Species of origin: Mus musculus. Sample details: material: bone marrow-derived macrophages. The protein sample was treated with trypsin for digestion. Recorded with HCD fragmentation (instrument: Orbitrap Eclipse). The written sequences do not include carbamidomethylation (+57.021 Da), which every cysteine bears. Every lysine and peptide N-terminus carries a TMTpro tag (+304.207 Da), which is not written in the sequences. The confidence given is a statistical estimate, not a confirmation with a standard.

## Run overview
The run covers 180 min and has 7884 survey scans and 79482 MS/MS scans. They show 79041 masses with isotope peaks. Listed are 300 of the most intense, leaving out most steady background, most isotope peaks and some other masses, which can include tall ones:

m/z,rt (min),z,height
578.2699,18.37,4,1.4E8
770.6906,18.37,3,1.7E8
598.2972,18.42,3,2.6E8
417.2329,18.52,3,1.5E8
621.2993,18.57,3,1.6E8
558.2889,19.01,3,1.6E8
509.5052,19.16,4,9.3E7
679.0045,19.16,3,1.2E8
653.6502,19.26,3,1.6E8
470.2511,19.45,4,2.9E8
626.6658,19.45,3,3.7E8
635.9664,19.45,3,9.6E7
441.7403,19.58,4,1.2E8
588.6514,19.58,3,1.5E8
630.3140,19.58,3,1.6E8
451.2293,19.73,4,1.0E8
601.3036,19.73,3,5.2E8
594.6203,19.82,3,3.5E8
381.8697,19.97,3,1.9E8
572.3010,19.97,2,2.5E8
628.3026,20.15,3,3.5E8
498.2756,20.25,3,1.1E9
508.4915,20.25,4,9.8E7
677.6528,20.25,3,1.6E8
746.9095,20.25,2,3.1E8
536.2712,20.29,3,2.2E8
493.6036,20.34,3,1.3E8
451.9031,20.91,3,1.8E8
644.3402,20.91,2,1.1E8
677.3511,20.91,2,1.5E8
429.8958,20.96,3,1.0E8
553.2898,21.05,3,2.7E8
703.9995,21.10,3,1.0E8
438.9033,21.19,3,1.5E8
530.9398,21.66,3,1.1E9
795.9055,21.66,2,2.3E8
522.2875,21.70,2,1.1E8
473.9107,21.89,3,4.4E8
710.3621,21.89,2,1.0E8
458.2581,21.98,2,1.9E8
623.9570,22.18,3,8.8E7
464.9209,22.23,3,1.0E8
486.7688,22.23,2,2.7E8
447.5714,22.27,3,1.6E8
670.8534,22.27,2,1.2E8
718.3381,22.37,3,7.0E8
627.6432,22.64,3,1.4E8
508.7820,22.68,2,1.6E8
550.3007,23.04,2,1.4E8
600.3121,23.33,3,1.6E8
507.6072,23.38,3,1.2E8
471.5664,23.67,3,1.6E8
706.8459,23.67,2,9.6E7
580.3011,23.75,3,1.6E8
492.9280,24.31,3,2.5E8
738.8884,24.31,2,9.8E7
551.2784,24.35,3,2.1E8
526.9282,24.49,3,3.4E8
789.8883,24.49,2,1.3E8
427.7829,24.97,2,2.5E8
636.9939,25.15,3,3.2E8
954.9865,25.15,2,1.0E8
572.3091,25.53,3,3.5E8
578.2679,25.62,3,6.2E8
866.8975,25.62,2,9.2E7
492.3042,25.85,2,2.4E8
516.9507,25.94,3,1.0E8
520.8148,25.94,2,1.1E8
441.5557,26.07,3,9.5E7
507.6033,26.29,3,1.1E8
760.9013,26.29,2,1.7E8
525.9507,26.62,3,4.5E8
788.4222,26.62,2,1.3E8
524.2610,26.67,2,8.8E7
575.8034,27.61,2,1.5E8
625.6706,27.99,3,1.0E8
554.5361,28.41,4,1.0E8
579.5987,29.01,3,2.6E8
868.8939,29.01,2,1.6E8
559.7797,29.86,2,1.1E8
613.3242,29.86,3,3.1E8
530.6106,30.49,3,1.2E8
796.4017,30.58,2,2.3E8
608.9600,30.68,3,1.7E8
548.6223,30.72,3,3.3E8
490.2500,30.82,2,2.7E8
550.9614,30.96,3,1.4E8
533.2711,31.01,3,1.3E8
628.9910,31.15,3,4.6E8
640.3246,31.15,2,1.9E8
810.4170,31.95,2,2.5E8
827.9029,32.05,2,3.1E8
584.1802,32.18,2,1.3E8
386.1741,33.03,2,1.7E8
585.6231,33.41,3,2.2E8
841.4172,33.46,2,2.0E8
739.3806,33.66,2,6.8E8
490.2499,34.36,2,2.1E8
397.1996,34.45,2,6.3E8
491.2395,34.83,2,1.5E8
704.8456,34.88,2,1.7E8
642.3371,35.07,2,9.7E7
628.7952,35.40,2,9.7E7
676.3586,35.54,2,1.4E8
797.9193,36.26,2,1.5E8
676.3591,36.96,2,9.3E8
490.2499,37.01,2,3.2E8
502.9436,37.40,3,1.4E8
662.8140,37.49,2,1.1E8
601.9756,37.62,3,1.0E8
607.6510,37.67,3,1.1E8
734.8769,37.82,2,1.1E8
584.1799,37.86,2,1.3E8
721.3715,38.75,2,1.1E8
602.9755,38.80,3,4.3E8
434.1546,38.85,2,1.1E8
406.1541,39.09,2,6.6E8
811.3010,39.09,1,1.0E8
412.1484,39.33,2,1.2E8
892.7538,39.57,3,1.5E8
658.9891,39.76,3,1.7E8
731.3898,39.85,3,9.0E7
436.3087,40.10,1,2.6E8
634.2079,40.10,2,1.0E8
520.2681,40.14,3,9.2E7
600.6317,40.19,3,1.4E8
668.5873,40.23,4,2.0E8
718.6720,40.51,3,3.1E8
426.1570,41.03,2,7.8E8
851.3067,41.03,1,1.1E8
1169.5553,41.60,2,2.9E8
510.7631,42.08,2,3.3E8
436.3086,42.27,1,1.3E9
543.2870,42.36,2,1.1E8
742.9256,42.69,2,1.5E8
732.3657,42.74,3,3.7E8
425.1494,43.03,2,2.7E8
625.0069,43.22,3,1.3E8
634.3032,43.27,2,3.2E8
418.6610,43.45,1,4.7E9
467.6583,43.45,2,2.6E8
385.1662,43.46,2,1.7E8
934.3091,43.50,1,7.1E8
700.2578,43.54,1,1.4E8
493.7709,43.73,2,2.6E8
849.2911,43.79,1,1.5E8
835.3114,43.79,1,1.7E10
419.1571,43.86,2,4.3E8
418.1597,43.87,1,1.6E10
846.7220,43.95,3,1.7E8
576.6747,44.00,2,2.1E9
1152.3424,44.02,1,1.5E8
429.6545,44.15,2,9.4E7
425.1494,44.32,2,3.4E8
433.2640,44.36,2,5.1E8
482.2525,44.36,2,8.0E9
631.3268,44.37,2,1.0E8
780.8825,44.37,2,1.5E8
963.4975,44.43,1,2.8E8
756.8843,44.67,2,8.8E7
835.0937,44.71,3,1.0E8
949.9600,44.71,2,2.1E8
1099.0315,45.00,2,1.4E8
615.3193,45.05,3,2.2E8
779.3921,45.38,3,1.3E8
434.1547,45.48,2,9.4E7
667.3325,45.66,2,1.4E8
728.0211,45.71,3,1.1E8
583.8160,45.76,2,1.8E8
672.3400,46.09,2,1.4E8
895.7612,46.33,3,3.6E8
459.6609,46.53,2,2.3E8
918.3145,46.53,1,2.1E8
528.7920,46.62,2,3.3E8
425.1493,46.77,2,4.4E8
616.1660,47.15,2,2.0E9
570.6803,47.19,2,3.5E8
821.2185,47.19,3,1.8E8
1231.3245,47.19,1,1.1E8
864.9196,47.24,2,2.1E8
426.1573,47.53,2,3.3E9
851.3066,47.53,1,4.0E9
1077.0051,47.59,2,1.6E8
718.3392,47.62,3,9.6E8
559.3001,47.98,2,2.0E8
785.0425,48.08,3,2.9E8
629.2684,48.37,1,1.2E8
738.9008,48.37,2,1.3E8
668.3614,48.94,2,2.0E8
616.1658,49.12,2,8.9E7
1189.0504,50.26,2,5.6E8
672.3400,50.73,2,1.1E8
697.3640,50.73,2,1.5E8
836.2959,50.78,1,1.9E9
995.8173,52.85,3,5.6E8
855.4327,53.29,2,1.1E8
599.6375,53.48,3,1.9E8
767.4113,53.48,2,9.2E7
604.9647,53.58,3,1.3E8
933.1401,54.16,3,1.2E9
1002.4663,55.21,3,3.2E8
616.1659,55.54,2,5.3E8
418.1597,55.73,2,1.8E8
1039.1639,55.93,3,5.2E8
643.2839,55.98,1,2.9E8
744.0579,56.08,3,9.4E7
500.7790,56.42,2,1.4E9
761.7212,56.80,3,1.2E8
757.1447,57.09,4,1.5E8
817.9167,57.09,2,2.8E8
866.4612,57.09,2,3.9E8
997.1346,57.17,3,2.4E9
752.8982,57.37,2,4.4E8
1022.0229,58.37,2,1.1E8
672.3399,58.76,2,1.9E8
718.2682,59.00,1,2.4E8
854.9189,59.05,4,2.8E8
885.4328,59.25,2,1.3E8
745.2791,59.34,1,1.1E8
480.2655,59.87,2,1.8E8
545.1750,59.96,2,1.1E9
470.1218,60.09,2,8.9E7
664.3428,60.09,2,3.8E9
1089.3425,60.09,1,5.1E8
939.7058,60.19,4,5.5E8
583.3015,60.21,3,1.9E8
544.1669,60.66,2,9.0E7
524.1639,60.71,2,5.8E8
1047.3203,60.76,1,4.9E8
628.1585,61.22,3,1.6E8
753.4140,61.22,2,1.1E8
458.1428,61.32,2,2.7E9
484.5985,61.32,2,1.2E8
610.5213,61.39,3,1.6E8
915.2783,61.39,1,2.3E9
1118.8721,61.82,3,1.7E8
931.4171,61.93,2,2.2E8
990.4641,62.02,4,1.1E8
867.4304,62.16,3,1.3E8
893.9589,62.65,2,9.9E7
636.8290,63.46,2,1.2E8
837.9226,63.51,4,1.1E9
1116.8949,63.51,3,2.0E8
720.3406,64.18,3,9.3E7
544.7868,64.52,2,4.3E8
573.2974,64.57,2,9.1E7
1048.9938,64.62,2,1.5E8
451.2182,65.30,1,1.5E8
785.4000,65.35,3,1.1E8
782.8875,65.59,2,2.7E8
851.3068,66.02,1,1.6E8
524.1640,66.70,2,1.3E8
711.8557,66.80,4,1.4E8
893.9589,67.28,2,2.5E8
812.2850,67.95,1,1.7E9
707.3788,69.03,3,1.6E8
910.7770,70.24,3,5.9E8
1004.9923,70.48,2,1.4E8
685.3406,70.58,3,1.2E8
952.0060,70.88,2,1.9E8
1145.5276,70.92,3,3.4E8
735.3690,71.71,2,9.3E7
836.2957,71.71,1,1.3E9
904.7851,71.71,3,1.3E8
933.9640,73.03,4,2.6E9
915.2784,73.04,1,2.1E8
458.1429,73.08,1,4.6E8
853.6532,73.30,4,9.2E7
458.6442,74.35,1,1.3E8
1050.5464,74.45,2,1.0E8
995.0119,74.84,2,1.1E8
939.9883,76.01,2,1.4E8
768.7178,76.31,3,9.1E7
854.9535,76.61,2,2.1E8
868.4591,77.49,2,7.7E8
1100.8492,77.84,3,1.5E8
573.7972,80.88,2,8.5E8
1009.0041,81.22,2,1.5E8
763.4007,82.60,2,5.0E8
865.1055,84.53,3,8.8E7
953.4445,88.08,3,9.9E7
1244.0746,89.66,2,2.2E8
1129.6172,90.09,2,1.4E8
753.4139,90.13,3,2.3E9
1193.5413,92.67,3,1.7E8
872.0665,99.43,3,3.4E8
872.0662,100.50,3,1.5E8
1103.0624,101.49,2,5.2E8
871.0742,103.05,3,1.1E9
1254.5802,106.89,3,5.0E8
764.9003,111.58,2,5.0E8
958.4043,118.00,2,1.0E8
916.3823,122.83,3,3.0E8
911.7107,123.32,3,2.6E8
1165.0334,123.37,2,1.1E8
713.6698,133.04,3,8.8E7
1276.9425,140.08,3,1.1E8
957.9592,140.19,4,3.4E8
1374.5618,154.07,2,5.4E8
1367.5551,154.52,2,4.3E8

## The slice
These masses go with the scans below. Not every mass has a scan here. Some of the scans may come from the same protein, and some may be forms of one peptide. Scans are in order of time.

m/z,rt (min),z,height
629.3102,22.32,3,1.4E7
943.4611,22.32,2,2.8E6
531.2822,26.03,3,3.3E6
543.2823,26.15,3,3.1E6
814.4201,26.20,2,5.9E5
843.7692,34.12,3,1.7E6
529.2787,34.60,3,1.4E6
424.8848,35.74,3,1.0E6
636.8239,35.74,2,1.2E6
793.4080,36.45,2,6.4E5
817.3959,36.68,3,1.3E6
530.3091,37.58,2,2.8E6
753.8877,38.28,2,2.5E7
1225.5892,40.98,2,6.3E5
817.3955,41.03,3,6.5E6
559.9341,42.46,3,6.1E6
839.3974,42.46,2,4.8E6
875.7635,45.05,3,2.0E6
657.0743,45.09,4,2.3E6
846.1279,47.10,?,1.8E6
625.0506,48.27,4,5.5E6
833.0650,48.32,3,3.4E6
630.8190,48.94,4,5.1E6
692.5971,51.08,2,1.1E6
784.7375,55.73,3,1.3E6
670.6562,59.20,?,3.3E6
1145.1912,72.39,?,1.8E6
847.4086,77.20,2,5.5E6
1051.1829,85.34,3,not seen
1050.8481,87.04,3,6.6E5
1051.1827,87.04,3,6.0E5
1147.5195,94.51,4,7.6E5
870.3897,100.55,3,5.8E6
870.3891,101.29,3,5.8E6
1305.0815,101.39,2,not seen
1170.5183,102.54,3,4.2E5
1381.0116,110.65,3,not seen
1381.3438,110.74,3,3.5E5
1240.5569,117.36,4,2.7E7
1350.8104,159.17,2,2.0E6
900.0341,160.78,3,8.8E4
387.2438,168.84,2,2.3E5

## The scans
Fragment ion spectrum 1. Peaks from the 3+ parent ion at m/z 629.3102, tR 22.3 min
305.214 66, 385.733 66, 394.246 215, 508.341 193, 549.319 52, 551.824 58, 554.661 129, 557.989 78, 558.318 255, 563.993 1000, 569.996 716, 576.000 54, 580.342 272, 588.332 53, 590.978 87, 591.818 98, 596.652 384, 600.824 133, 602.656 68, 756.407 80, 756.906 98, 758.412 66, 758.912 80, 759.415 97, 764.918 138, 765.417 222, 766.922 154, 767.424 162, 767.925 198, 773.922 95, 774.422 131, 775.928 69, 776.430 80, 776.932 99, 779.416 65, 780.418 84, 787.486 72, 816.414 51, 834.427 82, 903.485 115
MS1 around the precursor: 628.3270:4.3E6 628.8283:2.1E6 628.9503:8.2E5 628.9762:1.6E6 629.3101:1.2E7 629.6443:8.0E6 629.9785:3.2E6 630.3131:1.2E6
Ranking:
  RSRT[+79.9663]PS[+79.9663]NDGK	50%
  RS[+79.9663]RTPS[+79.9663]NDGK	10%
These differ only in where the modification sits.
From: Mediator of RNA polymerase II transcription subunit 1 (Med1, Q925J9), if the peptide is right
Fragment ions (top candidate):
cleaved tag: 305.21
b4-H3PO4 2+: 394.25
y2: 508.34
precursor-H3PO4 3+: 596.65
b4-H3PO4: 787.49
y6-H3PO4: 903.49

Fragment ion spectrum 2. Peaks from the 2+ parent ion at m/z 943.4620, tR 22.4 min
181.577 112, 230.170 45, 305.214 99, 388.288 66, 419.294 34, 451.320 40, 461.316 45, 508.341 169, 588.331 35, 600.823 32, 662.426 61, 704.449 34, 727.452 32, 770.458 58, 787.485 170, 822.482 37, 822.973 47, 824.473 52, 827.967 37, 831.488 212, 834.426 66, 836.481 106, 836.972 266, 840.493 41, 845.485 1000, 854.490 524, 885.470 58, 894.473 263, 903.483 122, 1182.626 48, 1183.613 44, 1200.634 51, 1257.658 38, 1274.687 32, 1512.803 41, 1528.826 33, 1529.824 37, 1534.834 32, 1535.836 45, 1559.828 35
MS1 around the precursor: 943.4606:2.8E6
Ranking:
  RSRT[+79.9663]PS[+79.9663]NDGK	95%
From: Mediator of RNA polymerase II transcription subunit 1 (Med1, Q925J9)
Fragment ions:
cleaved tag: 305.21
y1: 451.32
b1: 461.32
y2: 508.34
b3: 704.45
b4-H3PO4: 787.49
b4: 885.47
precursor-H3PO4 2+: 894.47
y6-H3PO4: 903.48

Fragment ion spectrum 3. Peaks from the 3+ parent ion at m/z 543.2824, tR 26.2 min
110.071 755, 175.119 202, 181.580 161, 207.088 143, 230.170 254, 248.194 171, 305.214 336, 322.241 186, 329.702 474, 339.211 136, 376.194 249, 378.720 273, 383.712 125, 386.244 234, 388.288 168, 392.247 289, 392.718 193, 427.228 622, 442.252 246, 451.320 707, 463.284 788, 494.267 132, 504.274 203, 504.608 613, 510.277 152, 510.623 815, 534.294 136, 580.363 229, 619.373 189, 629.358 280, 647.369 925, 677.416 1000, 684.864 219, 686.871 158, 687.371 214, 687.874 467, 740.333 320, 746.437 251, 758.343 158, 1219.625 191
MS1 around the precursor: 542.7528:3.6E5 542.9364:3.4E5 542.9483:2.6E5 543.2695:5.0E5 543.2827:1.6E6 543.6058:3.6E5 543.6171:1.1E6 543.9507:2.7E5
Ranking:
  SAPSHS[+79.9663]PEK	99%
From: ADP-ribosylation factor GTPase-activating protein 2 (Arfgap2, Q99K28)
Fragment ions:
immonium H: 110.07
cleaved tag: 305.21
y3 2+: 339.21
b5-H2O 2+: 383.71
b1: 392.25
b5 2+: 392.72
b6-H3PO4 2+: 427.23
y5-H3PO4 2+: 442.25
y1: 451.32
b2: 463.28
precursor-H3PO4 3+: 510.62
y7-H3PO4 2+: 534.29
y2: 580.36
a4: 619.37
b4-H2O: 629.36
b4: 647.37
y3: 677.42
y4-H3PO4: 746.44

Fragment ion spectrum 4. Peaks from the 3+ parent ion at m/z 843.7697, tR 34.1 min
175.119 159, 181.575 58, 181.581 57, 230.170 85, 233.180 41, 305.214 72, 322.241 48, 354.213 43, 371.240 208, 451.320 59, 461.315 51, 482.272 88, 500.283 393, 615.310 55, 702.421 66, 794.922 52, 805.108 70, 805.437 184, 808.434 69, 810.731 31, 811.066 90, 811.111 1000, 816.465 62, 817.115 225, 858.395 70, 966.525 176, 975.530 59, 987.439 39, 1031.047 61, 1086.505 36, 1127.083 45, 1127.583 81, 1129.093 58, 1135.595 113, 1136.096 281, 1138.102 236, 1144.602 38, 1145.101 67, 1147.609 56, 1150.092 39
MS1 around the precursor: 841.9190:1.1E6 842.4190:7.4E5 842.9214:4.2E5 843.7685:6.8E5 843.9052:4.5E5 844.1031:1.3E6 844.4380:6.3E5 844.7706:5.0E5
Ranking:
  RTAS[+79.9663]NPKVENEDEPVR	55%
  RT[+79.9663]ASNPKVENEDEPVR	45%
These differ only in where the modification sits.
From: Isoform 2 of Phosphatidylinositol 4-kinase beta (Pi4kb, Q8BKC8-2)
Fragment ions (top candidate):
y1: 175.12
cleaved tag: 305.21
y3-NH3: 354.21
y3: 371.24
b1: 461.32
y4-H2O: 482.27
y4: 500.28
y5: 615.31
b4-H3PO4: 702.42
y11 2+: 808.43
precursor-H3PO4 3+: 811.11
b5-H3PO4: 816.47
y7: 858.40
b12-H3PO4 2+: 966.53
y8: 987.44
b13-H3PO4 2+: 1031.05
y9: 1086.51

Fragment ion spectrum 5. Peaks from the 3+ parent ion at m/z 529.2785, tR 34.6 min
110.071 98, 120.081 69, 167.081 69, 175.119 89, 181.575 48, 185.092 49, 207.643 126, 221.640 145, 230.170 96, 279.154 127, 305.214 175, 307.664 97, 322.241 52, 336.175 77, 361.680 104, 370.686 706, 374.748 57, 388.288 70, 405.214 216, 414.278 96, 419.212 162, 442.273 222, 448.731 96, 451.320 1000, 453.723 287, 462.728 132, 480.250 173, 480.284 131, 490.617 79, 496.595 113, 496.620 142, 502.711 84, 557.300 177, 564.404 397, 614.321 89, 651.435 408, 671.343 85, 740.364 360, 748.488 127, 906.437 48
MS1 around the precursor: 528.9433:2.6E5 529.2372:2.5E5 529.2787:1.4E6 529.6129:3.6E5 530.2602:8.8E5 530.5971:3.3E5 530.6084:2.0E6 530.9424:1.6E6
Ranking:
  HDGGS[+79.9663]PSIK	99%
From: Mediator of RNA polymerase II transcription subunit 1 (Med1, Q925J9)
Fragment ions:
immonium H: 110.07
int PS-H2O: 167.08
int PS: 185.09
b1 2+: 221.64
b2 2+: 279.15
cleaved tag: 305.21
b3 2+: 307.66
b4 2+: 336.18
b5-H3PO4 2+: 370.69
y4 2+: 374.75
a1: 414.28
b6-H3PO4 2+: 419.21
b1: 442.27
y1: 451.32
b7-H3PO4 2+: 462.73
precursor-H3PO4 3+: 496.62
b7-H2O 2+: 502.71
b2: 557.30
y2: 564.40
b3: 614.32
y3: 651.44
b4: 671.34
b5-H3PO4: 740.36
y4: 748.49

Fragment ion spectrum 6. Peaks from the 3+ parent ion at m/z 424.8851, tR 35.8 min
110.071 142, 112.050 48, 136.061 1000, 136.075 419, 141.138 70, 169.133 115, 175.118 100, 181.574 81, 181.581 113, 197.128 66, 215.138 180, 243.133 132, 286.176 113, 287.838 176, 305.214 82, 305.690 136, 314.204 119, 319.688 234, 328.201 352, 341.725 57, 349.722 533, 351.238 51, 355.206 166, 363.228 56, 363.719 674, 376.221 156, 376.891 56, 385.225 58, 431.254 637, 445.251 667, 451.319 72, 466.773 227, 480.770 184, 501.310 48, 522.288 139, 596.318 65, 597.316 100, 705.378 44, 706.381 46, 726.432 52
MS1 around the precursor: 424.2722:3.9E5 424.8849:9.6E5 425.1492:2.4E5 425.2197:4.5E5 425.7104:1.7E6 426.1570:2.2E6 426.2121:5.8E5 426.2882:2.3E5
Ranking:
  RGHAYAT[+79.9663]L	99%
From: Transmembrane protein 92 (Gm11545, Q3TDT7)
Fragment ions:
immonium H: 110.07
immonium Y: 136.08
y2-H3PO4: 215.14
y3-H3PO4: 286.18
cleaved tag: 305.21
b3-NH3 2+: 319.69
b3 2+: 328.20
b4-NH3 2+: 355.21
b4 2+: 363.72
b5 2+: 445.25
b6 2+: 480.77
b2-NH3: 501.31
b7-H3PO4 2+: 522.29
b4: 726.43

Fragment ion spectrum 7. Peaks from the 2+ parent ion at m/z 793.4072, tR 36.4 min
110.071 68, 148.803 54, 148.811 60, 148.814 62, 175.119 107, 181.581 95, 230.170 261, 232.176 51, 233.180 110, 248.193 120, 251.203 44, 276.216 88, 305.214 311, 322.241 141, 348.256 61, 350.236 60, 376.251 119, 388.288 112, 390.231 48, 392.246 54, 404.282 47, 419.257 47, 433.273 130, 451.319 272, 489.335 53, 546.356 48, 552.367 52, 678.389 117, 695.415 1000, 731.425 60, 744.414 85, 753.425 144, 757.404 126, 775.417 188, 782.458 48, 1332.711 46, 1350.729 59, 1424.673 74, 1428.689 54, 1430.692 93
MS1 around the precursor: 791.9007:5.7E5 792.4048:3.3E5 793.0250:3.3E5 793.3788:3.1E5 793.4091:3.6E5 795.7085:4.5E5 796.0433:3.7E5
Ranking:
  QQY[+79.9663]TETK	90%
From: Signal transducing adapter molecule 2 (Stam2, O88811)
Fragment ions:
cleaved tag: 305.21
b1: 433.27
y1: 451.32
y2: 552.37
precursor-H3PO4 2+: 744.41
y4: 782.46

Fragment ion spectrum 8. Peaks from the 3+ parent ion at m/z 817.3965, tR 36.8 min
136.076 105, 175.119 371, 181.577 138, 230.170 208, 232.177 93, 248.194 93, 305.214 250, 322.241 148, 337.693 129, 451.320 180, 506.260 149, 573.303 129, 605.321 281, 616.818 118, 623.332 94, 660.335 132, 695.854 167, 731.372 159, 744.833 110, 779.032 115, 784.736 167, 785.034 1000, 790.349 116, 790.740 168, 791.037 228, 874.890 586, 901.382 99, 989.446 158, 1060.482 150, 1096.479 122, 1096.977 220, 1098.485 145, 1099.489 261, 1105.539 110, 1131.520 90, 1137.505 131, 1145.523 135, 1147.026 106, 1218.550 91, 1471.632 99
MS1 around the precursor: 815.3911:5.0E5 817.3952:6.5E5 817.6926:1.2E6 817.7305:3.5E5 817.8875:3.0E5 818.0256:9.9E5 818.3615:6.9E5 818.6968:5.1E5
Ranking:
  NRQENAQSSAAAQTY[+79.9663]SLAR	90%
From: Linker for activation of T-cells family member 2 (Lat2, Q9JHL0)
Fragment ions:
immonium Y: 136.08
y1: 175.12
cleaved tag: 305.21
b7 2+: 573.30
b8 2+: 616.82
b9 2+: 660.34
b10 2+: 695.85
b11 2+: 731.37
precursor-H3PO4 3+: 784.74
y6: 790.35
y7-NH3: 901.38
y8: 989.45
y9: 1060.48
y10: 1131.52
y11: 1218.55

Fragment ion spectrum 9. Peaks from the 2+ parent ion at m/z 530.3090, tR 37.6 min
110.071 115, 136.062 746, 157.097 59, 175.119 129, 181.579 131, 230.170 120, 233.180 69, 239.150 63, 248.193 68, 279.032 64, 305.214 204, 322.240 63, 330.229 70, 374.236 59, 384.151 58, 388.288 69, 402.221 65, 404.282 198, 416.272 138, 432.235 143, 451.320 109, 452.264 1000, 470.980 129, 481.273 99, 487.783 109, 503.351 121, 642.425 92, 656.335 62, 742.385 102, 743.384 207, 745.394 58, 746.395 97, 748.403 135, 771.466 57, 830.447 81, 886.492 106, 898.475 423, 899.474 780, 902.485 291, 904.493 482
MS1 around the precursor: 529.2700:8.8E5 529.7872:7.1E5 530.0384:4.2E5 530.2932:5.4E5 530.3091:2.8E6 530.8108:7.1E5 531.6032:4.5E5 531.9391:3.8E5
Ranking: no reliable match

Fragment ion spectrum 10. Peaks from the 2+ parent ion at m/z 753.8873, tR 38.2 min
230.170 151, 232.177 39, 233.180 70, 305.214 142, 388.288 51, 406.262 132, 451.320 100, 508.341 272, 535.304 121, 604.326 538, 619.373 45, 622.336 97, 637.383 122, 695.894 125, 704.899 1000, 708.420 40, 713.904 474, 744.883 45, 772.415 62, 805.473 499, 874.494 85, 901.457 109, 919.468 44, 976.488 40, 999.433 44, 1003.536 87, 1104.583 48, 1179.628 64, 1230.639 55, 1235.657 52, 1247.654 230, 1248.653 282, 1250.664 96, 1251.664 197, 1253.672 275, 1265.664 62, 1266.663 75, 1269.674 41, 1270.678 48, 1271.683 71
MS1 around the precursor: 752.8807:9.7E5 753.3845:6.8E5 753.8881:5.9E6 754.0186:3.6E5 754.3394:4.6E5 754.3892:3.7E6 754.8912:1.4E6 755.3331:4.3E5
Ranking:
  TES[+79.9663]PAEGK	99%
From: Matrin-3 (Matr3, Q8K310)
Fragment ions:
cleaved tag: 305.21
b1: 406.26
y1: 451.32
y2: 508.34
b2: 535.30
b3-H3PO4: 604.33
y3-H2O: 619.37
y3: 637.38
precursor-H3PO4 2+: 704.90
y4: 708.42
precursor-H2O 2+: 744.88
b5-H3PO4: 772.42
y5: 805.47
y6-H3PO4: 874.49
b6-H3PO4: 901.46
b6: 999.43
y7-H3PO4: 1003.54

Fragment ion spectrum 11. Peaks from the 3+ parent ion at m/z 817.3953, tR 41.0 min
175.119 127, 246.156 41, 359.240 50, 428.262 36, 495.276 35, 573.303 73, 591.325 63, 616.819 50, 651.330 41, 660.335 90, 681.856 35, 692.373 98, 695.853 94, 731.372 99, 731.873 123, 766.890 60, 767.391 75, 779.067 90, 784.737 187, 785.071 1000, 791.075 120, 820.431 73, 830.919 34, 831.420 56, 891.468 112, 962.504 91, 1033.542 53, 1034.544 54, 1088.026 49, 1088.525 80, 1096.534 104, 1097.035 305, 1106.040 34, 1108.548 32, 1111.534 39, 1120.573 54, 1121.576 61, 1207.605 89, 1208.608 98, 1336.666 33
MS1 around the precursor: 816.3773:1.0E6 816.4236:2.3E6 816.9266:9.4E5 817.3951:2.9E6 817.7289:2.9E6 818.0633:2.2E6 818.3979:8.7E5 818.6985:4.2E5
The same precursor as scan 8, but 4 min later. A modification may sit on another residue here, which would move the fragments between the two sites. Shared peaks include scan 8's b7 2+, b8 2+, b9 2+, b10 2+, b11 2+ and y1.
Ranking:
  NRQENAQSSAAAQTYS[+79.9663]LAR	98%
From: Linker for activation of T-cells family member 2 (Lat2, Q9JHL0)
Fragment ions:
y1: 175.12
y2: 246.16
y3: 359.24
y4-H3PO4: 428.26
b7 2+: 573.30
y5-H3PO4: 591.33
b8 2+: 616.82
b9-H2O 2+: 651.33
b9 2+: 660.34
y6-H3PO4: 692.37
b10 2+: 695.85
b11 2+: 731.37
b11 2+ iso1: 731.87
b12 2+: 766.89
b12 2+ iso1: 767.39
precursor-H3PO4 3+: 784.74
y7-H3PO4: 820.43
b13 2+: 830.92
b13 2+ iso1: 831.42
y8-H3PO4: 891.47
y9-H3PO4: 962.50
y10-H3PO4: 1033.54
y10-H3PO4 iso1: 1034.54
y11-H3PO4: 1120.57
y11-H3PO4 iso1: 1121.58
y12-H3PO4: 1207.61
y12-H3PO4 iso1: 1208.61

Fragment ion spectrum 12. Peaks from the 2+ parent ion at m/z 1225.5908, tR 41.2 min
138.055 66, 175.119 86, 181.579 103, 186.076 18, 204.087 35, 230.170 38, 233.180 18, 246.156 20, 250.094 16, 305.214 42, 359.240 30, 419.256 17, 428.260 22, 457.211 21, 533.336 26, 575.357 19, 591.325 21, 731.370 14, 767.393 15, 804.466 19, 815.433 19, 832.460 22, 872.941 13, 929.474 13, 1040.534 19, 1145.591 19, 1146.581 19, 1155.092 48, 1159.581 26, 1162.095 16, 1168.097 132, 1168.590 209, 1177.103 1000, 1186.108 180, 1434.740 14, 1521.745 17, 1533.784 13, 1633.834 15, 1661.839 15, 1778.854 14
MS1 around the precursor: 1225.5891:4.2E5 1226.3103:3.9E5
Same neutral mass as scan 11, in a different charge state and at about the same time. Recurring here: scan 11's b11 2+, y1, y2 and y3.
Ranking:
  NRQENAQSSAAAQTYS[+79.9663]LAR	85%
From: Linker for activation of T-cells family member 2 (Lat2, Q9JHL0)
Fragment ions:
y1: 175.12
y2: 246.16
cleaved tag: 305.21
y3: 359.24
b1: 419.26
y4-H3PO4: 428.26
b2: 575.36
y5-H3PO4: 591.33
b11 2+: 731.37
a4: 804.47
b4-NH3: 815.43
b4: 832.46
b5-NH3: 929.47
b7: 1145.59

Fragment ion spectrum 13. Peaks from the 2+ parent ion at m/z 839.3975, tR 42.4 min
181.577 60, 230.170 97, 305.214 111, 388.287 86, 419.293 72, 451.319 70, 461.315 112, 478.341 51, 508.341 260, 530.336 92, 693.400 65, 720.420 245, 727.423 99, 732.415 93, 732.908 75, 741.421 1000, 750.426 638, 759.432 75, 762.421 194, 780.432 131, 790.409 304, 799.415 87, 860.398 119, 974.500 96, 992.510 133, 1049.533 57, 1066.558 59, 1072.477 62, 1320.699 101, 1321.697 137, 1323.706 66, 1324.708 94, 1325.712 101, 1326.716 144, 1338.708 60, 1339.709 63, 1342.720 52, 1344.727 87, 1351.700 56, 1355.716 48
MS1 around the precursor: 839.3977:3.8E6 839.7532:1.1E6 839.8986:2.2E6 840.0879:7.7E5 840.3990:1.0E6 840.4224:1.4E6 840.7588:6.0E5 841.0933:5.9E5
Ranking:
  RS[+79.9663]YS[+79.9663]PDGK	95%
From: Matrin-3 (Matr3, Q8K310)
Fragment ions:
cleaved tag: 305.21
y1: 451.32
b1: 461.32
y2: 508.34
b2-H3PO4: 530.34
b3-H3PO4: 693.40
y4: 720.42
precursor-H3PO4 2+: 790.41
b4-H3PO4: 860.40
b6-H3PO4: 1072.48

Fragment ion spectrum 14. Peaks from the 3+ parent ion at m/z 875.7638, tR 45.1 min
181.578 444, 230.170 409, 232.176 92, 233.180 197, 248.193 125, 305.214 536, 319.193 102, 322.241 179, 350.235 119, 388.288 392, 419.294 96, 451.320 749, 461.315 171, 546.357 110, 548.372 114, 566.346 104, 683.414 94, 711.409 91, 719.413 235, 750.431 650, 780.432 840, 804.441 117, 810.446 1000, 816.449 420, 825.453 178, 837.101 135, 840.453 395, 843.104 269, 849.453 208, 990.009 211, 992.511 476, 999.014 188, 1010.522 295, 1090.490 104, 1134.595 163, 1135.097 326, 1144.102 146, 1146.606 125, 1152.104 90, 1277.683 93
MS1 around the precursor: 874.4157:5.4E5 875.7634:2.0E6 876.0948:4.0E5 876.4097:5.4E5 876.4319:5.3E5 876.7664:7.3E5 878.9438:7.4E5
Ranking:
  RSYS[+79.9663]PDGKES[+79.9663]PSDK	95%
From: Matrin-3 (Matr3, Q8K310)
Fragment ions:
cleaved tag: 305.21
y1: 451.32
b1: 461.32
y2: 566.35
a3: 683.41
b3: 711.41
y8-H3PO4 2+: 719.41
y4: 750.43
b4-H3PO4: 780.43
y10-H3PO4 2+: 825.45
precursor-H3PO4 3+: 843.10
b6-H3PO4: 992.51
b6: 1090.49

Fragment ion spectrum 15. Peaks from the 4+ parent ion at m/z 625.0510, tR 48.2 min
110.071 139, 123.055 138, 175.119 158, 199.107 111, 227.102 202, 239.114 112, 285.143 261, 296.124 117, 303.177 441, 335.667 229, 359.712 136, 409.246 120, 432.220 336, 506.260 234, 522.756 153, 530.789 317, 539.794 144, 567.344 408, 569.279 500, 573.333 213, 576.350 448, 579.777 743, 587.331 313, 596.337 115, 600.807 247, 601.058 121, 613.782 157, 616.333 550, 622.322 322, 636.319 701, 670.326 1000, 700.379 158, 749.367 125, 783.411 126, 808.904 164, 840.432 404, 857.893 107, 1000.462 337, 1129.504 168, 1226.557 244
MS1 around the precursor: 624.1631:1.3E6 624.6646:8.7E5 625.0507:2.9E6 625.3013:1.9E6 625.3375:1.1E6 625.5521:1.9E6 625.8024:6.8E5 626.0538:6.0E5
Ranking:
  S[+79.9663]TRSVENLPECGITHEQR	60%
  STRS[+79.9663]VENLPECGITHEQR	25%
  ST[+79.9663]RSVENLPECGITHEQR	10%
These differ only in where the modification sits.
From: Isoform 2 of Phosphatidylinositol 4-kinase beta (Pi4kb, Q8BKC8-2) (or a close relative)
Fragment ions (top candidate):
immonium H: 110.07
y1: 175.12
int PE-CO: 199.11
int PE: 227.10
int TH: 239.11
y4 2+: 285.14
y2: 303.18
y5 2+: 335.67
b4-H3PO4 2+: 359.71
b5-H3PO4 2+: 409.25
y3: 432.22
b6 2+: 522.76
b7-H3PO4 2+: 530.79
y4: 569.28
b7 2+: 579.78
b8-H3PO4 2+: 587.33
y10 2+: 613.78
b8 2+: 636.32
y5: 670.33
b10-H3PO4 2+: 700.38
b10 2+: 749.37
y6: 783.41
b12-H3PO4 2+: 808.90
y7: 840.43
b12 2+: 857.89
y8: 1000.46
y9: 1129.50
y10: 1226.56

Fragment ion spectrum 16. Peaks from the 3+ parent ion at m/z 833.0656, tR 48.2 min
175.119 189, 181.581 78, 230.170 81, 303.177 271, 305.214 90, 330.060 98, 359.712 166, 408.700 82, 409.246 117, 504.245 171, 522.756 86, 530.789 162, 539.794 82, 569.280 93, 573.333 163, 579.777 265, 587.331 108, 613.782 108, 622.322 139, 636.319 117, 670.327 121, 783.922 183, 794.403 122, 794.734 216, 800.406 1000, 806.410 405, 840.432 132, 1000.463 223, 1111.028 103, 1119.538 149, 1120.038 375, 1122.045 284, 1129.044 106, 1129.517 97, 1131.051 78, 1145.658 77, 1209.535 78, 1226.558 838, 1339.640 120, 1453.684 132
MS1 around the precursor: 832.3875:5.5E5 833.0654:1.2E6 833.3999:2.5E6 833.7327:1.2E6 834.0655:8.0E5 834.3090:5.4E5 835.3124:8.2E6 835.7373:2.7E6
Ranking:
  S[+79.9663]TRSVENLPECGITHEQR	50%
  STRS[+79.9663]VENLPECGITHEQR	35%
  ST[+79.9663]RSVENLPECGITHEQR	10%
These differ only in where the modification sits.
From: Isoform 2 of Phosphatidylinositol 4-kinase beta (Pi4kb, Q8BKC8-2) (or a close relative)
Fragment ions (top candidate):
y1: 175.12
y2: 303.18
cleaved tag: 305.21
b4-H3PO4 2+: 359.71
b4 2+: 408.70
b5-H3PO4 2+: 409.25
b6 2+: 522.76
b7-H3PO4 2+: 530.79
y4: 569.28
b7 2+: 579.78
b8-H3PO4 2+: 587.33
y10 2+: 613.78
b8 2+: 636.32
y5: 670.33
precursor-H3PO4 3+: 800.41
y7: 840.43
y8: 1000.46
y10-NH3: 1209.54
y10: 1226.56
y11: 1339.64
y12: 1453.68

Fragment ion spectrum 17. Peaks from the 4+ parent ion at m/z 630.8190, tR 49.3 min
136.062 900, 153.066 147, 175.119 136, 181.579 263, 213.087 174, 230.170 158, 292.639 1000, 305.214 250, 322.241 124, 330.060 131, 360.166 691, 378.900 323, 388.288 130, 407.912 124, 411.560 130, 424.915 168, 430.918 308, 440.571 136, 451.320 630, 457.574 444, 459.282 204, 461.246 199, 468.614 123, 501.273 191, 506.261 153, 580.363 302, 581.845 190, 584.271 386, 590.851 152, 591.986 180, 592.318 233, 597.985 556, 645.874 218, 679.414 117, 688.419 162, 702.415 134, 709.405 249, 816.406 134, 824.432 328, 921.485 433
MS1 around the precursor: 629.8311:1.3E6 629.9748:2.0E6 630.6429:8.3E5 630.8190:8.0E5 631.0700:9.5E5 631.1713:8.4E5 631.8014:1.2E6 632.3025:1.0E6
Ranking: unidentified

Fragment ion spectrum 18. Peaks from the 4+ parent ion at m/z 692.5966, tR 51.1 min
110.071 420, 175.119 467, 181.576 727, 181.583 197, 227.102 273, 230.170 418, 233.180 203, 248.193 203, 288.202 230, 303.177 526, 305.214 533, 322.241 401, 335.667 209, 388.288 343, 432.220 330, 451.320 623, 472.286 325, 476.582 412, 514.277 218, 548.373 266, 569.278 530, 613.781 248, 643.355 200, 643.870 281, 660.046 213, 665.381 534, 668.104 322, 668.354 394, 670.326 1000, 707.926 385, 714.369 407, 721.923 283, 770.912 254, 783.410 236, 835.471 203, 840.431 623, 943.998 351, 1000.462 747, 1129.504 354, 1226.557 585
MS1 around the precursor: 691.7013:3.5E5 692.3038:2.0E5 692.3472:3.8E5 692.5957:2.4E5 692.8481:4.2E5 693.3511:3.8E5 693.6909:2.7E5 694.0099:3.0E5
Ranking:
  IRSTRS[+79.9663]VENLPECGITHEQR isolated at M+1	40%
  IRS[+79.9663]TRSVENLPECGITHEQR isolated at M+1	30%
  IRST[+79.9663]RSVENLPECGITHEQR isolated at M+1	25%
These differ only in where the modification sits.
From: Isoform 2 of Phosphatidylinositol 4-kinase beta (Pi4kb, Q8BKC8-2) (or a close relative)
Fragment ions (top candidate):
immonium H: 110.07
y1: 175.12
int PE: 227.10
y2: 303.18
cleaved tag: 305.21
y5 2+: 335.67
y3: 432.22
b9 3+: 476.58
b10 3+: 514.28
y4: 569.28
y10 2+: 613.78
b9-H3PO4 2+: 665.38
y5: 670.33
b9 2+: 714.37
b10-H3PO4 2+: 721.92
b10 2+: 770.91
y6: 783.41
y7: 840.43
y8: 1000.46
y9: 1129.50
y10: 1226.56

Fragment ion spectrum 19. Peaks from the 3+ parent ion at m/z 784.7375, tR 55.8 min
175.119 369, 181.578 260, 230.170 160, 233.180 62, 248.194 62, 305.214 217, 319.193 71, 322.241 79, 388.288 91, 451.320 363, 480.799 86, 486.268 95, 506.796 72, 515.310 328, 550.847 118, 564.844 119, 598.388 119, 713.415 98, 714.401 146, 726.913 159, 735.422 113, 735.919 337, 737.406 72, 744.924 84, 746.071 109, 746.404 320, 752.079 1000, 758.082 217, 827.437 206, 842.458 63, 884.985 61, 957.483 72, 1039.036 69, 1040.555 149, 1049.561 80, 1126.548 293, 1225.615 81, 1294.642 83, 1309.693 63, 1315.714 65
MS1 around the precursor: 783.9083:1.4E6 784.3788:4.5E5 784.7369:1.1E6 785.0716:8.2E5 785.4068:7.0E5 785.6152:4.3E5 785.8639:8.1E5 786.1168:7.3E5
Ranking:
  LRRTES[+79.9663]VPSDINNPVDR	90%
From: Kinase suppressor of Ras 1 (Ksr1, Q61097)
Fragment ions:
y1: 175.12
cleaved tag: 305.21
b5 2+: 480.80
y4: 486.27
b6-H3PO4 2+: 515.31
b7-H3PO4 2+: 564.84
b10-H3PO4 2+: 714.40
precursor-H3PO4 3+: 752.08
y7: 827.44
b13-H3PO4 2+: 884.99
b16-H3PO4 2+: 1040.56
y10: 1126.55
y11: 1225.62
y12-H3PO4: 1294.64

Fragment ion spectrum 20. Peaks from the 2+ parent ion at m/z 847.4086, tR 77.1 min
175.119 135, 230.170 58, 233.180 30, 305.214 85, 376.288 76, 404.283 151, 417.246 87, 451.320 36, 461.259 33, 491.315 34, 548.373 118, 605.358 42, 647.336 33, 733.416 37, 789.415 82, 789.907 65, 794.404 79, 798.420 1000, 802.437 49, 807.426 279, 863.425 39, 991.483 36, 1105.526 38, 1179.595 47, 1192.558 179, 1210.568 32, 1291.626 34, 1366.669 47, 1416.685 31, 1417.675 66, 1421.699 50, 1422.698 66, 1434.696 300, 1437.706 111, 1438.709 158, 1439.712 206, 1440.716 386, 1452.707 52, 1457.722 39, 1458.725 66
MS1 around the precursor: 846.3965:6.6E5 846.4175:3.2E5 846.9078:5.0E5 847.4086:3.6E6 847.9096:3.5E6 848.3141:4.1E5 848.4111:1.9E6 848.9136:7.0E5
Ranking:
  VSNQS[+79.9663]FTEIER	99%
From: ADP-ribosylation factor GTPase-activating protein 2 (Arfgap2, Q99K28)
Fragment ions:
y1: 175.12
cleaved tag: 305.21
a1: 376.29
b1: 404.28
y3: 417.25
b2: 491.32
b3: 605.36
y5: 647.34
b4: 733.42
y6: 794.40
precursor-H3PO4 2+: 798.42
b5-H3PO4: 802.44
y7-H3PO4: 863.43
y8-H3PO4: 991.48
y9-H3PO4: 1105.53
b8-H3PO4: 1179.60
y10-H3PO4: 1192.56

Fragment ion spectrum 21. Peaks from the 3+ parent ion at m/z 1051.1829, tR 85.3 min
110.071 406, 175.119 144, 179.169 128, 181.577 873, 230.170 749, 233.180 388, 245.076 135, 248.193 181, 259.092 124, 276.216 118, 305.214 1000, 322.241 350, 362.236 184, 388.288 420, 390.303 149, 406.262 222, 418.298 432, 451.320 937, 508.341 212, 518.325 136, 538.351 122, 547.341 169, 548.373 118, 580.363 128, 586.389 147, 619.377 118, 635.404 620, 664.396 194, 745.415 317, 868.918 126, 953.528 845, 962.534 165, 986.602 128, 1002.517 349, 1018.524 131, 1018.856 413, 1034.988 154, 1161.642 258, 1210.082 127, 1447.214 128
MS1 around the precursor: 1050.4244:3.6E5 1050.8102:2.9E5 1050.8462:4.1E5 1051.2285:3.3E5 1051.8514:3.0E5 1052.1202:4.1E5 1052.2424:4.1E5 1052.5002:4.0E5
Ranking:
  LEAIEDDSGRETDSSSAPAVT[+79.9663]PSK isolated at M+1	40%
  LEAIEDDS[+79.9663]GRETDSSSAPAVTPSK isolated at M+1	10%
These differ only in where the modification sits.
From: Ubiquitin carboxyl-terminal hydrolase 14 (Usp14, Q9JMA1), if the peptide is right
Fragment ions (top candidate):
cleaved tag: 305.21
a1: 390.30
b1: 418.30
y1: 451.32
y2: 538.35
b2: 547.34
y3: 635.40

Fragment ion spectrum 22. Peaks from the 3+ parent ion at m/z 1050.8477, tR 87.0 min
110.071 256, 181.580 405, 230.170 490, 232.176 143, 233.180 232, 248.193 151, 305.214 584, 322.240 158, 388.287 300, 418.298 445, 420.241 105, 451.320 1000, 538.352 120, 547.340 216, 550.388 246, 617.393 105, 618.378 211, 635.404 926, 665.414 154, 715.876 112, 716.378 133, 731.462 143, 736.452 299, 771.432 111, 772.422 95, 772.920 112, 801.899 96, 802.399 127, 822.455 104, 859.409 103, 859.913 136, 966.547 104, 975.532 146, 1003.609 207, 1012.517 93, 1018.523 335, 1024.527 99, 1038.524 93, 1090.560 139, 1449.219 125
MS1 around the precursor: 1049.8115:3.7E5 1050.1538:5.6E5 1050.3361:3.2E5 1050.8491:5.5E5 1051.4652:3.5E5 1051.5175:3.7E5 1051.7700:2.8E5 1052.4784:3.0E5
Ranking:
  LEAIEDDS[+79.9663]GRETDSSSAPAVTPSK	60%
  LEAIEDDSGRET[+79.9663]DSSSAPAVTPSK	35%
These differ only in where the modification sits.
From: Ubiquitin carboxyl-terminal hydrolase 14 (Usp14, Q9JMA1)
Fragment ions (top candidate):
cleaved tag: 305.21
b1: 418.30
y1: 451.32
y2: 538.35
b2: 547.34
y3-H2O: 617.39
b3: 618.38
y3: 635.40
b4: 731.46
y4: 736.45
b12-H3PO4 2+: 801.90
b12-H3PO4 2+ iso1: 802.40
b13-H3PO4 2+: 859.41
b13-H3PO4 2+ iso1: 859.91
b6: 975.53
y7: 1003.61
b7: 1090.56

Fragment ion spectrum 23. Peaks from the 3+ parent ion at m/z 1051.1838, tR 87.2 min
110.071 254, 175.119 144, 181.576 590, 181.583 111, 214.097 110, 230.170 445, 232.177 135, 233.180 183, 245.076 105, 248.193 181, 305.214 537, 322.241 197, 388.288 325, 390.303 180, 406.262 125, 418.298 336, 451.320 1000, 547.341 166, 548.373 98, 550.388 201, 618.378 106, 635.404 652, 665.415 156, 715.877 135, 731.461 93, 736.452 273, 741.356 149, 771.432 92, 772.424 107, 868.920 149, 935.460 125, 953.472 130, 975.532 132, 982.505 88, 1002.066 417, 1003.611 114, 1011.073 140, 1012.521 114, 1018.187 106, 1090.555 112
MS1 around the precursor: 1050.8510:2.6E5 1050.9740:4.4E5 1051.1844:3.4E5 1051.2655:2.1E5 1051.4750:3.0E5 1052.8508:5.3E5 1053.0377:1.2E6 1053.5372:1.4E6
Ranking:
  LEAIEDDS[+79.9663]GRETDSSSAPAVTPSK isolated at M+1	25%
  LEAIEDDSGRETDS[+79.9663]SSAPAVTPSK isolated at M+1	20%
  LEAIEDDSGRETDSS[+79.9663]SAPAVTPSK isolated at M+1	20%
  LEAIEDDSGRETDSSS[+79.9663]APAVTPSK isolated at M+1	15%
These differ only in where the modification sits.
From: Ubiquitin carboxyl-terminal hydrolase 14 (Usp14, Q9JMA1), if the peptide is right
Fragment ions (top candidate):
cleaved tag: 305.21
a1: 390.30
b1: 418.30
y1: 451.32
b2: 547.34
b3: 618.38
y3: 635.40
b4: 731.46
y4: 736.45
b6: 975.53
y7: 1003.61
precursor-H3PO4 3+: 1018.19
b7: 1090.56

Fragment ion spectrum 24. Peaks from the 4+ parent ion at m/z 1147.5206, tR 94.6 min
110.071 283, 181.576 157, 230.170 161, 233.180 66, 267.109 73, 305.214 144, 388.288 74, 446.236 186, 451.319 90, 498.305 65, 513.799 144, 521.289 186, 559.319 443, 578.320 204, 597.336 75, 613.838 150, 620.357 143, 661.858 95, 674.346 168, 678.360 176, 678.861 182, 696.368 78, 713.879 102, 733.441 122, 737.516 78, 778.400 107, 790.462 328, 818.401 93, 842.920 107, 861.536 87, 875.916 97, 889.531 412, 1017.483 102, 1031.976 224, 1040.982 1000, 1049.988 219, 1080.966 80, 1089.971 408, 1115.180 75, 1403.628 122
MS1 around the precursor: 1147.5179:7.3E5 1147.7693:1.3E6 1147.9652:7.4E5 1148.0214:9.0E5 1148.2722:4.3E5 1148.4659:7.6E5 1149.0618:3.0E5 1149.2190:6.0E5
Ranking:
  TDVLGVHEAEAEEPEAGKS[+79.9663]EAEDDEEDEVDDLPSSR	90%
From: Kinase suppressor of Ras 1 (Ksr1, Q61097)
Fragment ions:
immonium H: 110.07
int HE: 267.11
cleaved tag: 305.21
y4: 446.24
b7 2+: 513.80
b2: 521.29
y5: 559.32
b8 2+: 578.32
b9 2+: 613.84
b3: 620.36
y6: 674.35
b10 2+: 678.36
b10 2+ iso1: 678.86
b11 2+: 713.88
b4: 733.44
b12 2+: 778.40
b5: 790.46
b13 2+: 842.92
a6: 861.54
b6: 889.53
y9: 1017.48

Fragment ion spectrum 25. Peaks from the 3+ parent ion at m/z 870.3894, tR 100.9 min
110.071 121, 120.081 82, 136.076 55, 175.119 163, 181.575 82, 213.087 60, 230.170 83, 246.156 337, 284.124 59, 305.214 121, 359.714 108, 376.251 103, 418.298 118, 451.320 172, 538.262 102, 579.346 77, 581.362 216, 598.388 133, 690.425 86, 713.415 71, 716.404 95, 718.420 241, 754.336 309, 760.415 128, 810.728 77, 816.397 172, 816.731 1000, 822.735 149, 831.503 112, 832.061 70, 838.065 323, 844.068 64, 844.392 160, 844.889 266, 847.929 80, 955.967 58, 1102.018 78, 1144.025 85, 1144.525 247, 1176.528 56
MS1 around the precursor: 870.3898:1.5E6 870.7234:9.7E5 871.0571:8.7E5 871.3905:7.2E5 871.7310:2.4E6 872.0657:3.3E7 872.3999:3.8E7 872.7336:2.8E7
Ranking:
  AISS[+79.9663]DM[+15.9949]FFGREVDSEYEAR	55%
  AIS[+79.9663]SDM[+15.9949]FFGREVDSEYEAR	35%
These differ only in where the modification sits.
From: ADP-ribosylation factor GTPase-activating protein 2 (Arfgap2, Q99K28)
Fragment ions (top candidate):
immonium F: 120.08
immonium Y: 136.08
y1: 175.12
y2: 246.16
cleaved tag: 305.21
b1: 376.25
y4: 538.26
y6: 754.34
b5-H3PO4: 760.42

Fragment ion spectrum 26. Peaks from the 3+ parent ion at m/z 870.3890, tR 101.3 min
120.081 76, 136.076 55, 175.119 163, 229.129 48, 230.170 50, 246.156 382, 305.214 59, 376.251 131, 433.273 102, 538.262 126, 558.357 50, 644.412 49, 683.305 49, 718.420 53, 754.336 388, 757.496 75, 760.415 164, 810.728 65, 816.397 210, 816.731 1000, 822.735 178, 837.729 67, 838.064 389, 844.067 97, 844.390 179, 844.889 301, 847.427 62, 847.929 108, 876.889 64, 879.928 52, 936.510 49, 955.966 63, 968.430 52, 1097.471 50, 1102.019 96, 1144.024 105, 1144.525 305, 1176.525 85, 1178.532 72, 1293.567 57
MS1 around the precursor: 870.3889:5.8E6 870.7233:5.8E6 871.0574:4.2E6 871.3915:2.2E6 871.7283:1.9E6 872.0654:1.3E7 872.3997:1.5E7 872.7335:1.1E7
Ranking:
  AIS[+79.9663]SDM[+15.9949]FFGREVDSEYEAR	60%
  AISS[+79.9663]DM[+15.9949]FFGREVDSEYEAR	35%
These differ only in where the modification sits.
From: ADP-ribosylation factor GTPase-activating protein 2 (Arfgap2, Q99K28)
Fragment ions (top candidate):
immonium F: 120.08
immonium Y: 136.08
y1: 175.12
y2-NH3: 229.13
y2: 246.16
cleaved tag: 305.21
b1: 376.25
y4: 538.26
b3-H3PO4: 558.36
y6: 754.34
b5-H3PO4: 760.42
precursor-H3PO4 3+: 837.73
y8: 968.43
y9: 1097.47
y11-NH3: 1293.57

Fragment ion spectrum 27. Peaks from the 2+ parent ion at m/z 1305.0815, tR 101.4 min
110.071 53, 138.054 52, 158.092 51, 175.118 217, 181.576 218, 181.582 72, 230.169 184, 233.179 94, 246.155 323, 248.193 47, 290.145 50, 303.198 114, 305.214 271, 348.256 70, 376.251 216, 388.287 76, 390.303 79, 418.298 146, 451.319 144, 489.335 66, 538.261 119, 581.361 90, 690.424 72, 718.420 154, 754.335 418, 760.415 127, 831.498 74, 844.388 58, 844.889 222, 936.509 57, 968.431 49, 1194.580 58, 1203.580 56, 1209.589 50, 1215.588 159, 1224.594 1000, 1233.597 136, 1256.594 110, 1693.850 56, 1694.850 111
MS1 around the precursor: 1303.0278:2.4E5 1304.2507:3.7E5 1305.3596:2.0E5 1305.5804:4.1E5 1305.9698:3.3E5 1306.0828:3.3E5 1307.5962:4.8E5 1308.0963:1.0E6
Ranking:
  AISS[+79.9663]DM[+15.9949]FFGREVDSEYEAR	60%
  AIS[+79.9663]SDM[+15.9949]FFGREVDSEYEAR	30%
These differ only in where the modification sits.
From: ADP-ribosylation factor GTPase-activating protein 2 (Arfgap2, Q99K28)
Fragment ions (top candidate):
y1-NH3: 158.09
y1: 175.12
y2: 246.16
cleaved tag: 305.21
a1: 348.26
b1: 376.25
b2: 489.34
y4: 538.26
y6: 754.34
b5-H3PO4: 760.42
y8: 968.43

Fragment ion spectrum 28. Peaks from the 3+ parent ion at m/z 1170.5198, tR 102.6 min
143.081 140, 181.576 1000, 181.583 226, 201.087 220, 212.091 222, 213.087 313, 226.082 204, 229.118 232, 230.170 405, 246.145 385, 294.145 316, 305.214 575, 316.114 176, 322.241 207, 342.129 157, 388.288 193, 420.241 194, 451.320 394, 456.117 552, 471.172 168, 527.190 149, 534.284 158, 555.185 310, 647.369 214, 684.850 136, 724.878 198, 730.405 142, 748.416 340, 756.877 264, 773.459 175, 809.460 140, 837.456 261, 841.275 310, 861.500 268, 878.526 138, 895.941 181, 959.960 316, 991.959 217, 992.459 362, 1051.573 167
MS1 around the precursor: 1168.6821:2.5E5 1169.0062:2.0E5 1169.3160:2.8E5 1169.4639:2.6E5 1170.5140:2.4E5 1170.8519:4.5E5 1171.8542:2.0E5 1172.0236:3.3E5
Ranking:
  RTM[+15.9949]GAPM[+15.9949]SLSGSPDEEPDY[+79.9663]VNGDVAAAENI	60%
From: Linker for activation of T-cells family member 2 (Lat2, Q9JHL0), if the peptide is right
Fragment ions:
y2-NH3: 229.12
y2: 246.15
cleaved tag: 305.21
b10 2+: 684.85
b4-H2O: 748.42
b12 2+: 756.88
b5-CH4SO: 773.46
a5: 809.46
b5: 837.46
b16 2+: 991.96
b16 2+ iso1: 992.46

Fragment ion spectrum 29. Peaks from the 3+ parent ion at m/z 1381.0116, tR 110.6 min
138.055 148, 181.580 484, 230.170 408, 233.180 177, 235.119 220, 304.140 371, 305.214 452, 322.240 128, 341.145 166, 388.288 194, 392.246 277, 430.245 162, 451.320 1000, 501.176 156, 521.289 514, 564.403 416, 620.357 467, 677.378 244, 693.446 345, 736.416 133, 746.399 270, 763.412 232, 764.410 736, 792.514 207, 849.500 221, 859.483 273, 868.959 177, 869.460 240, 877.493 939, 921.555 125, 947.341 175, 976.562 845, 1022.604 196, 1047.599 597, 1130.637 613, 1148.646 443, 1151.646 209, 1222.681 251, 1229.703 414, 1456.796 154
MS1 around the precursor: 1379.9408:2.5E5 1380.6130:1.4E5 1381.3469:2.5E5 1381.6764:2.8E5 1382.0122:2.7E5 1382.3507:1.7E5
Ranking:
  SEVGSLVATVPENCSTEEIPNS[+79.9663]PHAETEVEIK	98%
From: Trimethylguanosine synthase (Tgs1, Q923W1)
Fragment ions:
int PH: 235.12
cleaved tag: 305.21
int PEN: 341.15
b1: 392.25
y1: 451.32
int PENC: 501.18
b2: 521.29
y2: 564.40
b3: 620.36
b4: 677.38
y3: 693.45
a5: 736.42
b5-H2O: 746.40
y11-H3PO4 2+: 763.41
b5: 764.41
y4: 792.51
a6: 849.50
b6-H2O: 859.48
y13-H3PO4 2+: 868.96
y13-H3PO4 2+ iso1: 869.46
b6: 877.49
y5: 921.56
b7: 976.56
y6: 1022.60
b8: 1047.60
b9-H2O: 1130.64
b9: 1148.65
y7: 1151.65
y8: 1222.68
b10-H2O: 1229.70
y10: 1456.80

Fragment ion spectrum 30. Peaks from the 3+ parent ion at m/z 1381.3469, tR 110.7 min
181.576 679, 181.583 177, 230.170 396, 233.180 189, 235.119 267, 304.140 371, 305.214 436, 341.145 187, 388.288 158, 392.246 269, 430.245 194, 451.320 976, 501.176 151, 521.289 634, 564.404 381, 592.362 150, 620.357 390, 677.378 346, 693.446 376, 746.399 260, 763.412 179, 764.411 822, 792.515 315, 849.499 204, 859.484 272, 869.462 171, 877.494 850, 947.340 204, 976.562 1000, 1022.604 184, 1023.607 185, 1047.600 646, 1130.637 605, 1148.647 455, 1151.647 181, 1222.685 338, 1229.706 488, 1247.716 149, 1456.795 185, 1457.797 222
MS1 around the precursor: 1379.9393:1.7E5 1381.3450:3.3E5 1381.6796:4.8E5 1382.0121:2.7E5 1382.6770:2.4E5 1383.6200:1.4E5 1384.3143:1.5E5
Ranking:
  SEVGSLVATVPENCSTEEIPNS[+79.9663]PHAETEVEIK isolated at M+1	85%
  SEVGSLVATVPENCSTEEIPN[+0.9840]S[+79.9663]PHAETEVEIK	5%
A deamidated peptide is hard to tell from a heavier isotope of the unmodified one.
From: Trimethylguanosine synthase (Tgs1, Q923W1)
Fragment ions (top candidate):
int PH: 235.12
cleaved tag: 305.21
int PEN: 341.15
b1: 392.25
y1: 451.32
int PENC: 501.18
b2: 521.29
y2: 564.40
a3: 592.36
b3: 620.36
b4: 677.38
y3: 693.45
b5-H2O: 746.40
y11-H3PO4 2+: 763.41
b5: 764.41
y4: 792.52
a6: 849.50
b6-H2O: 859.48
b6: 877.49
b7: 976.56
y6: 1022.60
y6 iso1: 1023.61
b8: 1047.60
b9-H2O: 1130.64
b9: 1148.65
y7: 1151.65
y8: 1222.69
b10-H2O: 1229.71
b10: 1247.72
y10: 1456.80
y10 iso1: 1457.80

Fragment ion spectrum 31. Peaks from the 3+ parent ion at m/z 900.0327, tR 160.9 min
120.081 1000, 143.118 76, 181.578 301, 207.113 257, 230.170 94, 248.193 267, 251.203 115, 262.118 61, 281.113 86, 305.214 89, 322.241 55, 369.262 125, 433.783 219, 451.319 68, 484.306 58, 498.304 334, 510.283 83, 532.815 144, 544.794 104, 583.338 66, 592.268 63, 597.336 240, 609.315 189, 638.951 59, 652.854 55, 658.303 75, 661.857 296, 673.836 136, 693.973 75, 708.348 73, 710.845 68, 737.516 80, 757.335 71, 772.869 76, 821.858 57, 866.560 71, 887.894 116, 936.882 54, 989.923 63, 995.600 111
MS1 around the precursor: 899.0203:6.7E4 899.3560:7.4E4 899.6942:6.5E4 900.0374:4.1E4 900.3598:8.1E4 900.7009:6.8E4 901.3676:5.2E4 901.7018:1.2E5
Ranking: unknown

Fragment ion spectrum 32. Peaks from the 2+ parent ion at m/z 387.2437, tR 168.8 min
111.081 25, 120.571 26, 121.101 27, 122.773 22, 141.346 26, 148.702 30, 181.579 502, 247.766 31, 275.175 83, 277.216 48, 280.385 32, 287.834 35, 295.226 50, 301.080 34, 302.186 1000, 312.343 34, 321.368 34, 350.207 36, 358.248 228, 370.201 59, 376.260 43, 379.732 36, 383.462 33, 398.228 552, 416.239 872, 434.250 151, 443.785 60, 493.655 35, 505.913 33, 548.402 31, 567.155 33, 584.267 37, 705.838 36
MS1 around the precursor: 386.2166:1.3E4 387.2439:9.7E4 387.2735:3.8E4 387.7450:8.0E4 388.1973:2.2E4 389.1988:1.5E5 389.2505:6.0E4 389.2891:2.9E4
Ranking: no confident match

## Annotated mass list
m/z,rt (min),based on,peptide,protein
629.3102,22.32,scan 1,RSRT[+79.9663]PS[+79.9663]NDGK (uncertain),"Med1, if the peptide is right"
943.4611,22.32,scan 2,RSRT[+79.9663]PS[+79.9663]NDGK,Med1
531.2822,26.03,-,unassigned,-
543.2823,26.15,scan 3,SAPSHS[+79.9663]PEK,Arfgap2
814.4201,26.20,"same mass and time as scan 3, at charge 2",SAPSHS[+79.9663]PEK,Arfgap2
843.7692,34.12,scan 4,RTAS[+79.9663]NPKVENEDEPVR (site uncertain),Pi4kb
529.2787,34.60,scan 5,HDGGS[+79.9663]PSIK,Med1
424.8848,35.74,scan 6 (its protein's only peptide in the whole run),RGHAYAT[+79.9663]L,Transmembrane protein 92 (Q3TDT7) (rests on one peptide)
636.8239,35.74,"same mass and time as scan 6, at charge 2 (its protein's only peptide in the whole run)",RGHAYAT[+79.9663]L,Transmembrane protein 92 (Q3TDT7) (rests on one peptide)
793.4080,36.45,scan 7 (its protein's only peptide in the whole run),QQY[+79.9663]TETK,Stam2 (rests on one peptide)
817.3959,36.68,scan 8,NRQENAQSSAAAQTY[+79.9663]SLAR,Lat2
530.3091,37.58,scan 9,unassigned,-
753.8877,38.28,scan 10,TES[+79.9663]PAEGK,Matr3
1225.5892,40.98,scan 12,NRQENAQSSAAAQTYS[+79.9663]LAR,Lat2
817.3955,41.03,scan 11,NRQENAQSSAAAQTYS[+79.9663]LAR,Lat2
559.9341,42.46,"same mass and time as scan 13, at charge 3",RS[+79.9663]YS[+79.9663]PDGK,Matr3
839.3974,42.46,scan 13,RS[+79.9663]YS[+79.9663]PDGK,Matr3
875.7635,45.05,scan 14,RSYS[+79.9663]PDGKES[+79.9663]PSDK,Matr3
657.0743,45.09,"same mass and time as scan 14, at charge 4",RSYS[+79.9663]PDGKES[+79.9663]PSDK,Matr3
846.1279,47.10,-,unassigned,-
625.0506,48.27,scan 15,S[+79.9663]TRSVENLPECGITHEQR (site uncertain),Pi4kb (or a close relative)
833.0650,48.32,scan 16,S[+79.9663]TRSVENLPECGITHEQR (site uncertain),Pi4kb (or a close relative)
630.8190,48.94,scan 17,unassigned,-
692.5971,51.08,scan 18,IRSTRS[+79.9663]VENLPECGITHEQR isolated at M+1 (site uncertain),Pi4kb (or a close relative)
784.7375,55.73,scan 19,LRRTES[+79.9663]VPSDINNPVDR,Ksr1
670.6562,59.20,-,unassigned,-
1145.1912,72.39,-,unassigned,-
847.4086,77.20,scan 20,VSNQS[+79.9663]FTEIER,Arfgap2
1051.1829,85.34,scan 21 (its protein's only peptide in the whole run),LEAIEDDSGRETDSSSAPAVT[+79.9663]PSK isolated at M+1 (only a guess),"Usp14, if the peptide is right (rests on one peptide)"
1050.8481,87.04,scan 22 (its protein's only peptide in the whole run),LEAIEDDS[+79.9663]GRETDSSSAPAVTPSK (site uncertain),Usp14 (rests on one peptide)
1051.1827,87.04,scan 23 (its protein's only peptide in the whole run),LEAIEDDS[+79.9663]GRETDSSSAPAVTPSK isolated at M+1 (only a guess),"Usp14, if the peptide is right (rests on one peptide)"
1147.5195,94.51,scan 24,TDVLGVHEAEAEEPEAGKS[+79.9663]EAEDDEEDEVDDLPSSR,Ksr1
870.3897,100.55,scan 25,AISS[+79.9663]DM[+15.9949]FFGREVDSEYEAR (site uncertain),Arfgap2
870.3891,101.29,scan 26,AIS[+79.9663]SDM[+15.9949]FFGREVDSEYEAR (site uncertain),Arfgap2
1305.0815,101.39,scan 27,AISS[+79.9663]DM[+15.9949]FFGREVDSEYEAR (site uncertain),Arfgap2
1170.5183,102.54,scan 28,RTM[+15.9949]GAPM[+15.9949]SLSGSPDEEPDY[+79.9663]VNGDVAAAENI (uncertain),"Lat2, if the peptide is right"
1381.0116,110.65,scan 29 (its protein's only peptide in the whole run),SEVGSLVATVPENCSTEEIPNS[+79.9663]PHAETEVEIK,Tgs1 (rests on one peptide)
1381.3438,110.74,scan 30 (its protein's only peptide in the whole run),SEVGSLVATVPENCSTEEIPNS[+79.9663]PHAETEVEIK isolated at M+1,Tgs1 (rests on one peptide)
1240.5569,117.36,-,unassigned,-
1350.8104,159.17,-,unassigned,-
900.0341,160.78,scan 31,unassigned,-
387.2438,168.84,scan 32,unassigned,-

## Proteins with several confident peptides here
- Scans 2 and 5: 2 peptides of Mediator of RNA polymerase II transcription subunit 1 (Med1, Q925J9). These scans cover residues 995-1004 and 1399-1407 of its 1575 residues. Scan 1 may belong here too.
- Scans 3, 20, 25, 26 and 27: 3 peptides of ADP-ribosylation factor GTPase-activating protein 2 (Arfgap2, Q99K28). These scans cover residues 140-148, 235-245 and 429-447 of its 520 residues.
- Scans 4, 15, 16 and 18: 3 peptides of Isoform 2 of Phosphatidylinositol 4-kinase beta (Pi4kb, Q8BKC8-2). These scans cover residues 291-306 and 408-427 of its 801 residues. 2 of the peptides could also come from a close relative.
- Scans 10, 13 and 14: 3 peptides of Matrin-3 (Matr3, Q8K310). These scans cover residues 595-608 and 617-624 of its 846 residues.
- Scans 19 and 24: 2 peptides of Kinase suppressor of Ras 1 (Ksr1, Q61097). These scans cover residues 387-403 and 500-535 of its 873 residues.